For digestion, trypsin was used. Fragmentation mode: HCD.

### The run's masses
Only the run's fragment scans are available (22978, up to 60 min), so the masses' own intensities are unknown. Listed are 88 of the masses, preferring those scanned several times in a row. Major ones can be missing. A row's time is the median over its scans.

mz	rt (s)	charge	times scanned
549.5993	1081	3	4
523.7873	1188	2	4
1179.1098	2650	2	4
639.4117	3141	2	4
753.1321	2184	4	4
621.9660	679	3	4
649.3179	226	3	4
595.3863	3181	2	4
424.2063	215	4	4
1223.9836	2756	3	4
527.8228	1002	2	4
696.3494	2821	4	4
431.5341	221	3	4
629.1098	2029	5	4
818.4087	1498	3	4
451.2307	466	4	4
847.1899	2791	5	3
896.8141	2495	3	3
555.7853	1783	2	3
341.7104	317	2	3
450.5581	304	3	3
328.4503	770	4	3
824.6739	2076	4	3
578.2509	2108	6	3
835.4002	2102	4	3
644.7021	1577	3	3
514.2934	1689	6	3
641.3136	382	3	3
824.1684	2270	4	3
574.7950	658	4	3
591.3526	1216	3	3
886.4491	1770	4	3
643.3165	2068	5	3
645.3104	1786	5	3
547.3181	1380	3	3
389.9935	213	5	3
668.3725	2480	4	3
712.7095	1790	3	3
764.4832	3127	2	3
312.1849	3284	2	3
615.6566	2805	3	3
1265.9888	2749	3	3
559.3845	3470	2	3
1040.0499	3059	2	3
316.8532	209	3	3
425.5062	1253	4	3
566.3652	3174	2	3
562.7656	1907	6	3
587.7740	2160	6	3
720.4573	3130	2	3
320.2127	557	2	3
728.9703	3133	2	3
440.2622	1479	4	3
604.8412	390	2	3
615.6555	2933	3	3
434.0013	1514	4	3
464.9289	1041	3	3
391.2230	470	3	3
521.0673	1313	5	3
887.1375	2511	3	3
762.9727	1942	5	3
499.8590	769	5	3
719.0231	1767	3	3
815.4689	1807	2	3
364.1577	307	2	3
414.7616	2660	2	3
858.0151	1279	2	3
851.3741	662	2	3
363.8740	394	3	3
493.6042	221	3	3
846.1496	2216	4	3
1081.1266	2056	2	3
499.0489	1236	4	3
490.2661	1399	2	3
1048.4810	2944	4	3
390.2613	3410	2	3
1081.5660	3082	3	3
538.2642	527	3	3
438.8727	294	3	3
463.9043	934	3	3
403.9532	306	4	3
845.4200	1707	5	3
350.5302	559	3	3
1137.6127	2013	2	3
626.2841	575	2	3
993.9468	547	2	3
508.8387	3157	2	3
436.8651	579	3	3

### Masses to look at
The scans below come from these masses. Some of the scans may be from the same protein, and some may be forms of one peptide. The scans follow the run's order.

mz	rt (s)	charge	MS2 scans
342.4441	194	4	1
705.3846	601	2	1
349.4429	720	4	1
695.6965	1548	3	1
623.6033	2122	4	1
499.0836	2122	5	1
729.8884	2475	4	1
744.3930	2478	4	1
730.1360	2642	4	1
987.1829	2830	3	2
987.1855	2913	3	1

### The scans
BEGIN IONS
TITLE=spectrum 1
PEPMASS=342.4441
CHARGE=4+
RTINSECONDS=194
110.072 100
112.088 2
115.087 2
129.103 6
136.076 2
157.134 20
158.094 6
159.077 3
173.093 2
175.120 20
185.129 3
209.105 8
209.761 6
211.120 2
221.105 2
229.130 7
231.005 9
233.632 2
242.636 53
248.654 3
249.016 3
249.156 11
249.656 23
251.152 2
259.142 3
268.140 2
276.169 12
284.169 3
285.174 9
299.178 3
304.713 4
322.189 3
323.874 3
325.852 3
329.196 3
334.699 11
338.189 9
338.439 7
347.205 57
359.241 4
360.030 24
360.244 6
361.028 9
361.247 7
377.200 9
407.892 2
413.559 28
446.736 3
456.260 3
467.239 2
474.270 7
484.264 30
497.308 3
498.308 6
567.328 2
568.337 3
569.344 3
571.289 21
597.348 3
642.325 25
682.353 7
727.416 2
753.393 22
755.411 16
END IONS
Labelled peaks: 175.12 -> y1 +R, 276.17 -> y2 +T, 347.21 -> y3 +A, 484.26 -> y4 +H, 242.64 -> y4(2+), 597.35 -> y5 +L, 299.18 -> y5(2+), 334.70 -> y6(2+) +A, 413.56 -> y11(3+), 158.09 -> y1-17, 259.14 -> y2-17, 329.20 -> y3-18, 467.24 -> y4-17, 233.63 -> y4-18(2+), 567.33 -> b5-17, 284.17 -> b5-17(2+), 682.35 -> b6-17, 753.39 -> b7-17, 377.20 -> b7-17(2+), 338.19 -> p-17(4+), 456.26 -> p(3+), 157.13 -> int. AL-28, 173.09 -> int. AT, 185.13 -> int. AL, 209.11 -> int. HA, 251.15 -> int. LH, 322.19 -> int. ALH, 110.07 -> imm. H, 112.09 -> imm. R-17, 338.44 -> p-17(4+) 13C
Candidate peptides: {"KARVEDALHATR": 0.99}

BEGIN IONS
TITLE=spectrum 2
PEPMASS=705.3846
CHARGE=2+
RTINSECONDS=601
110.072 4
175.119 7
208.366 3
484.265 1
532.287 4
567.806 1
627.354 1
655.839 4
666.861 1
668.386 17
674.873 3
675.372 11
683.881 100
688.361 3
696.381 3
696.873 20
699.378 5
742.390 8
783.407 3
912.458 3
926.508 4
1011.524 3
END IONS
Labelled peaks: 175.12 -> y1 +R, 484.27 -> y4 +HAT, 668.39 -> y6 +AL, 783.41 -> y7 +D, 912.46 -> y8 +E, 1011.52 -> y9 +V, 627.35 -> b5, 742.39 -> b6 +D, 926.51 -> b8 +AL, 532.29 -> b9(2+) +H, 567.81 -> b10(2+) +A, 696.38 -> p-18(2+), 696.87 -> p-17(2+), 110.07 -> imm. H
Candidate peptides: {"[+43.0058]-KARVEDALHATR": 0.55, "K[+43.0058]ARVEDALHATR": 0.30}
Too few site-determining ions to place the modification firmly.

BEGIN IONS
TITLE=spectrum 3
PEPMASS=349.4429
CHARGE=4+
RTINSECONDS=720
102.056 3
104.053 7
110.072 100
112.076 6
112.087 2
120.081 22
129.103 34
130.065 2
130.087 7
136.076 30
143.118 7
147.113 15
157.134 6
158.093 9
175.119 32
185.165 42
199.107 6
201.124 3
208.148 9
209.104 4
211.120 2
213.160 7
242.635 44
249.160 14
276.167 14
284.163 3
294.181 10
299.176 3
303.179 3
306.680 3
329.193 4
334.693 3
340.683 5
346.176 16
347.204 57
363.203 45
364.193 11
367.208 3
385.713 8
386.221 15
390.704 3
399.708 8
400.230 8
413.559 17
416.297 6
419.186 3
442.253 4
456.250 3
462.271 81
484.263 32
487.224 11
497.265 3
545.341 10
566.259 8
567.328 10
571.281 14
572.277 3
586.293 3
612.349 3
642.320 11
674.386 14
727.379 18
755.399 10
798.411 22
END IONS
Labelled peaks: none
Candidate peptides: none found

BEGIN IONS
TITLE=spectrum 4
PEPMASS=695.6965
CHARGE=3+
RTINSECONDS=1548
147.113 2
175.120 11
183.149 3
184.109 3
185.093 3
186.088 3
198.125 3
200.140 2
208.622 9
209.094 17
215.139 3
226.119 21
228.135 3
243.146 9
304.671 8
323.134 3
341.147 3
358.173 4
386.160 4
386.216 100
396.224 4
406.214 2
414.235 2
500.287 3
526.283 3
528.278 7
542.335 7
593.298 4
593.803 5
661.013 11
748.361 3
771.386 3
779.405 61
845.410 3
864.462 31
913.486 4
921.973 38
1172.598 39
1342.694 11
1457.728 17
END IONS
Labelled peaks: 175.12 -> y1 +R, 386.22 -> y3 +PN, 779.41 -> y13(2+), 864.46 -> y15(2+) +GI, 921.97 -> y16(2+) +D, 243.15 -> b2 +NK, 358.17 -> b3 +D, 528.28 -> b5 +GI, 226.12 -> b2-17, 341.15 -> b3-17, 500.29 -> a5, 414.24 -> int. KDGI
Candidate peptides: {"NKDGIPAVVERLEYDPNR": 0.90}

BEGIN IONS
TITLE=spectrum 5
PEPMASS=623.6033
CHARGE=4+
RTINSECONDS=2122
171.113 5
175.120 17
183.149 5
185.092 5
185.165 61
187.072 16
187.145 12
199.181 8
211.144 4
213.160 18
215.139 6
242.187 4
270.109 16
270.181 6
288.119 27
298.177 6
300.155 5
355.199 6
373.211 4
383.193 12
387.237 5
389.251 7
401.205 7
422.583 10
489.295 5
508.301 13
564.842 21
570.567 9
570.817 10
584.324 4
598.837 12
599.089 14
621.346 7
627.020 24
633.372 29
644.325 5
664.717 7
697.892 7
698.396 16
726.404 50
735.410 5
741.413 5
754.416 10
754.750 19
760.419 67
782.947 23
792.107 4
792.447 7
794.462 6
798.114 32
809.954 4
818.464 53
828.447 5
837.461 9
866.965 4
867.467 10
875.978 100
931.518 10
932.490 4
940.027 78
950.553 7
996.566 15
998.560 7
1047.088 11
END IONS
Labelled peaks: 175.12 -> y1 +R, 389.25 -> y3 +TI, 387.24 -> y6(2+) +RVE, 508.30 -> y8(2+) +LE, 564.84 -> y9(2+) +I, 633.37 -> y10(2+) +H, 422.58 -> y10(3+), 697.89 -> y11(2+) +E, 726.40 -> y12(2+) +G, 782.95 -> y13(2+) +L, 818.46 -> y14(2+) +A, 875.98 -> y15(2+) +D, 584.32 -> y15(3+), 940.03 -> y16(2+) +K, 627.02 -> y16(3+), 996.57 -> y17(2+) +I, 664.72 -> y17(3+), 1047.09 -> y18(2+) +T, 698.40 -> y18(3+), 741.41 -> y19(3+) +E, 760.42 -> y20(3+) +G, 570.57 -> y20(4+), 798.11 -> y21(3+) +L, 598.84 -> y21(4+), 213.16 -> b2 +VL, 270.18 -> b3 +G, 735.41 -> b20(3+), 998.56 -> y8-17, 809.95 -> y14-17(2+), 866.97 -> y15-18(2+), 867.47 -> y15-17(2+), 931.52 -> y16-17(2+), 185.17 -> a2, 242.19 -> a3, 171.11 -> int. LG, 187.07 -> int. GE, 187.15 -> int. TI-28, 215.14 -> int. TI, 270.11 -> int. GET-18, 288.12 -> int. GET, 300.16 -> int. LGE, 401.21 -> int. LGET, 570.82 -> y20(4+) 13C, 599.09 -> y21(4+) 13C
Candidate peptides: {"VLGETIKDALGEHILERVETIR": 0.99}

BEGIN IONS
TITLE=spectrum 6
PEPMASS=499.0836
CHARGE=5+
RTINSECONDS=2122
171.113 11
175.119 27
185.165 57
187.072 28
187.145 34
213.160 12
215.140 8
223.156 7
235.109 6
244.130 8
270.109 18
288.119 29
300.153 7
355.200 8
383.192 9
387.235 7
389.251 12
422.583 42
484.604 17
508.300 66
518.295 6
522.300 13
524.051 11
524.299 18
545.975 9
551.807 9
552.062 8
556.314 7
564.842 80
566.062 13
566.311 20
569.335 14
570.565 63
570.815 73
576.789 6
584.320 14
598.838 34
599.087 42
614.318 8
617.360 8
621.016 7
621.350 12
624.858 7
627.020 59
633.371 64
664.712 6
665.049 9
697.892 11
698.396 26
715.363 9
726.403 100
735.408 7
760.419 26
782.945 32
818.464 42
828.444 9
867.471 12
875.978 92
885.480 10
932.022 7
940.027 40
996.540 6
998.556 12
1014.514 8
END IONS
Same neutral mass as scan 5, in a different charge state and at about the same time. The peaks in common include that scan's y14(2+), y15(2+), y15(3+), y16(2+), y16(3+), y17(3+), y18(3+) and y20(3+).
Labelled peaks: 175.12 -> y1 +R, 389.25 -> y3 +TI, 518.30 -> y4 +E, 617.36 -> y5 +V, 387.24 -> y6(2+) +R, 508.30 -> y8(2+) +LE, 564.84 -> y9(2+) +I, 633.37 -> y10(2+) +H, 422.58 -> y10(3+), 697.89 -> y11(2+) +E, 726.40 -> y12(2+) +G, 484.60 -> y12(3+), 782.95 -> y13(2+) +L, 522.30 -> y13(3+), 818.46 -> y14(2+) +A, 545.98 -> y14(3+), 875.98 -> y15(2+) +D, 584.32 -> y15(3+), 940.03 -> y16(2+) +K, 627.02 -> y16(3+), 664.71 -> y17(3+) +I, 698.40 -> y18(3+) +T, 760.42 -> y20(3+) +GE, 213.16 -> b2 +VL, 735.41 -> b20(3+), 885.48 -> y7-17, 998.56 -> y8-17, 624.86 -> y10-17(2+), 867.47 -> y15-17(2+), 185.17 -> a2, 171.11 -> int. LG, 187.07 -> int. GE, 187.15 -> int. TI-28, 215.14 -> int. TI, 244.13 -> int. KD, 270.11 -> int. GET-18, 288.12 -> int. GET, 665.05 -> y17(3+) 13C
Candidate peptides: {"VLGETIKDALGEHILERVETIR": 0.99}

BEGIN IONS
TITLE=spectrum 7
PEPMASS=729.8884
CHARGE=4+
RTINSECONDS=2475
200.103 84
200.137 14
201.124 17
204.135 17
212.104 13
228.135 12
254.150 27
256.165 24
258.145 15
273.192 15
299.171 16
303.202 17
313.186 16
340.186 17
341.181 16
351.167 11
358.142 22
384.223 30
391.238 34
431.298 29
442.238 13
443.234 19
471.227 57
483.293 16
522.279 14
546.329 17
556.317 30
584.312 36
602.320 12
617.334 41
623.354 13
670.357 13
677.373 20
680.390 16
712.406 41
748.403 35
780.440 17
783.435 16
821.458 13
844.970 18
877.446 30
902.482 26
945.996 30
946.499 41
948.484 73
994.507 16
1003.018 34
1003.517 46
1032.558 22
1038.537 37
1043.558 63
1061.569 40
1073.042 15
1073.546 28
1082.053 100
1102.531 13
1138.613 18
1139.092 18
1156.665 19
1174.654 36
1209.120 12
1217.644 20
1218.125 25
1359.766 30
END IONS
Labelled peaks: 204.14 -> y2 +GK, 303.20 -> y3 +V, 431.30 -> y4 +K, 546.33 -> y5 +D, 677.37 -> y6 +M, 748.40 -> y7 +A, 877.45 -> y8 +E, 948.48 -> y9 +A, 1061.57 -> y10 +I, 1174.65 -> y11 +L, 1359.77 -> y13 +GK, 680.39 -> y13(2+), 780.44 -> y15(2+) +TV, 844.97 -> y16(2+) +E, 902.48 -> y17(2+) +D, 946.00 -> y18(2+) +S, 1003.02 -> y19(2+) +N, 1038.54 -> y20(2+) +A, 1082.05 -> y21(2+) +S, 1217.64 -> y24(2+) +GTI, 256.17 -> b3 +AIA, 384.22 -> b4 +Q, 483.29 -> b5 +V, 1043.56 -> y10-18, 522.28 -> y10-18(2+), 994.51 -> y19-17(2+), 1073.04 -> y21-18(2+), 1073.55 -> y21-17(2+), 1209.12 -> y24-17(2+), 623.35 -> b7-18, 200.10 -> int. AQ, 201.12 -> int. IS, 228.14 -> int. QV, 258.15 -> int. VGT, 299.17 -> int. AQV, 313.19 -> int. IAQ, 946.50 -> y18(2+) 13C, 1003.52 -> y19(2+) 13C
Candidate peptides: {"AIAQVGTISANSDETVGKLIAEAMDKVGK": 0.99}

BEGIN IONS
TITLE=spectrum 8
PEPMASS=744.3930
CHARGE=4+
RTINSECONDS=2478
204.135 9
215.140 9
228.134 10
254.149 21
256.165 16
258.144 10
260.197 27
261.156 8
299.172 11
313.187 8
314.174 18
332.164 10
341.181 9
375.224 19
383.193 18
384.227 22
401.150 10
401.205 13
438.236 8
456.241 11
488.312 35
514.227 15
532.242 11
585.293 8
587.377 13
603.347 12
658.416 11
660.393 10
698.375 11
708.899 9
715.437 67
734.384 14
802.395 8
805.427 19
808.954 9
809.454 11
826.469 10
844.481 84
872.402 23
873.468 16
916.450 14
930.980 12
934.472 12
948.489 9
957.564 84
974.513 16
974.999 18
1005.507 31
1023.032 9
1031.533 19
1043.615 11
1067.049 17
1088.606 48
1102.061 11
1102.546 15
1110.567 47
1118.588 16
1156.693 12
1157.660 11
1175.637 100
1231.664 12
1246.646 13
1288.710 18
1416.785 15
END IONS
Labelled peaks: 204.14 -> y2 +GK, 948.49 -> y9, 809.45 -> y15(2+), 975.00 -> y18(2+) +SDE, 1246.65 -> y24(2+), 256.17 -> b3 +AIA, 384.23 -> b4 +Q, 1023.03 -> y19-18(2+), 1102.06 -> y21-18(2+), 1102.55 -> y21-17(2+), 1005.51 -> b20-17(2+)
Candidate peptides: {"AIAQVGTISANSDETVGK[+58.0055]LIAEAMDKVGK": 0.35}

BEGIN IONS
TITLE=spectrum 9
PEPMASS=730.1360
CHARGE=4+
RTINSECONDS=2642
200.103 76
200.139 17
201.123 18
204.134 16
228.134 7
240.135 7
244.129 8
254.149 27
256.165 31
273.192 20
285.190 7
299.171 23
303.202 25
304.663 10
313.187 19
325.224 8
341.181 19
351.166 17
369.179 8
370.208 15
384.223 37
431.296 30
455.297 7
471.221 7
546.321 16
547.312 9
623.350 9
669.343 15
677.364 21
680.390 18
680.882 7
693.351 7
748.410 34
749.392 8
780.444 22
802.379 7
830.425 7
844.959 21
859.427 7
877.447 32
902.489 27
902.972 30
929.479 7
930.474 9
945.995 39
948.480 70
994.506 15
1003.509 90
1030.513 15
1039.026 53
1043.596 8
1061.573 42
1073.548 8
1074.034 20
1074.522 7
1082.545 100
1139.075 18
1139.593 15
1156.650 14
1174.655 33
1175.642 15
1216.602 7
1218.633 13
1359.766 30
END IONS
Relative to scan 7, the neutral mass is about 0.99 Da heavier. The peaks in common include scan 7's y10, y11, y13, y13(2+), y15(2+), y16(2+), y17(2+) and y18(2+). Shifted by that mass, divided by the ion's charge: scan 7's y19(2+) to 1003.51, y20(2+) to 1039.03, y21(2+) to 1082.55.
Labelled peaks: 204.13 -> y2 +GK, 303.20 -> y3 +V, 431.30 -> y4 +K, 546.32 -> y5 +D, 677.36 -> y6 +M, 748.41 -> y7 +A, 877.45 -> y8 +E, 948.48 -> y9 +A, 1061.57 -> y10 +I, 1174.66 -> y11 +L, 1359.77 -> y13 +GK, 680.39 -> y13(2+), 780.44 -> y15(2+) +TV, 844.96 -> y16(2+) +E, 902.49 -> y17(2+) +D, 946.00 -> y18(2+) +S, 1003.51 -> y19(2+) +N[+0.9840], 669.34 -> y19(3+), 1039.03 -> y20(2+) +A, 1082.55 -> y21(2+) +S, 1139.08 -> y22(2+) +I, 256.17 -> b3 +AIA, 384.22 -> b4 +Q, 285.19 -> y3-18, 859.43 -> y8-18, 930.47 -> y9-18, 1156.65 -> y11-18, 994.51 -> y19-18(2+), 1030.51 -> y20-17(2+), 1073.55 -> y21-18(2+), 1074.03 -> y21-17(2+), 623.35 -> b7-18, 200.10 -> int. AQ, 200.14 -> int. QV-28, 201.12 -> int. IS, 228.13 -> int. QV, 244.13 -> int. DK, 299.17 -> int. AQV, 313.19 -> int. IAQ
Candidate peptides: {"AIAQVGTISAN[+0.9840]SDETVGKLIAEAMDKVGK": 0.98}

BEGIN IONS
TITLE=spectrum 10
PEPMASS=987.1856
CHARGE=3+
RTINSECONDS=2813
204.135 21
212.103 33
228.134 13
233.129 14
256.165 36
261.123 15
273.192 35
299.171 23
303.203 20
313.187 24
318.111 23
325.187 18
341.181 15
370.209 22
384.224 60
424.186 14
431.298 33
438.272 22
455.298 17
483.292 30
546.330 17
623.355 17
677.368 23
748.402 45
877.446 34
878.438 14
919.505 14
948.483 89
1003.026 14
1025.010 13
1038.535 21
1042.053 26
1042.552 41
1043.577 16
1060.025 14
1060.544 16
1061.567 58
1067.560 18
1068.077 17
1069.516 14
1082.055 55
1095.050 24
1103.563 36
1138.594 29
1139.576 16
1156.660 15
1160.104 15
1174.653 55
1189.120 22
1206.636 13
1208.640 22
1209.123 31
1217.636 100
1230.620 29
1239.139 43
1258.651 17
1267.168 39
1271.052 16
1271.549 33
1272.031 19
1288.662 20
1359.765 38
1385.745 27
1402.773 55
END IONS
Labelled peaks: none
Candidate peptides: unidentified

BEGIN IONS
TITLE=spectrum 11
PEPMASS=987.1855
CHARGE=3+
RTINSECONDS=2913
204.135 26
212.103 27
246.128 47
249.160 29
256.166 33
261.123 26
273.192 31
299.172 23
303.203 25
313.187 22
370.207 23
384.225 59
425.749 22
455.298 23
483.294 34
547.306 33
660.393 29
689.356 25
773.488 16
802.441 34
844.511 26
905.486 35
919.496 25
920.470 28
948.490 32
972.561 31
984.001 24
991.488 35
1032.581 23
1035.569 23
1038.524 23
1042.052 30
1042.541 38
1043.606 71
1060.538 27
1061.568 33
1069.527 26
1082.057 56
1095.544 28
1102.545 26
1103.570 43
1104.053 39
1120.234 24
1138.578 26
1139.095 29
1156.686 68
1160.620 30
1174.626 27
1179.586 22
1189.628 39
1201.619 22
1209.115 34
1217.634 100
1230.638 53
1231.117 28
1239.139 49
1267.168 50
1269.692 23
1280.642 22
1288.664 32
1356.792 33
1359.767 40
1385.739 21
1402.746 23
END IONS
Labelled peaks: none
Candidate peptides: none found

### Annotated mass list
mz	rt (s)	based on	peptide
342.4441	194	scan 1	KARVEDALHATR
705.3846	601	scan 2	[+43.0058]-KARVEDALHATR (site uncertain)
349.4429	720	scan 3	no label
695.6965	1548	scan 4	NKDGIPAVVERLEYDPNR
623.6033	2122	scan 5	VLGETIKDALGEHILERVETIR
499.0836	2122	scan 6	VLGETIKDALGEHILERVETIR
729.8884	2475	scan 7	AIAQVGTISANSDETVGKLIAEAMDKVGK
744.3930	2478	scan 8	AIAQVGTISANSDETVGK[+58.0055]LIAEAMDKVGK (only a guess)
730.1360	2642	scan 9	AIAQVGTISAN[+0.9840]SDETVGKLIAEAMDKVGK
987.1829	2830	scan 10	no label
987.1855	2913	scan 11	no label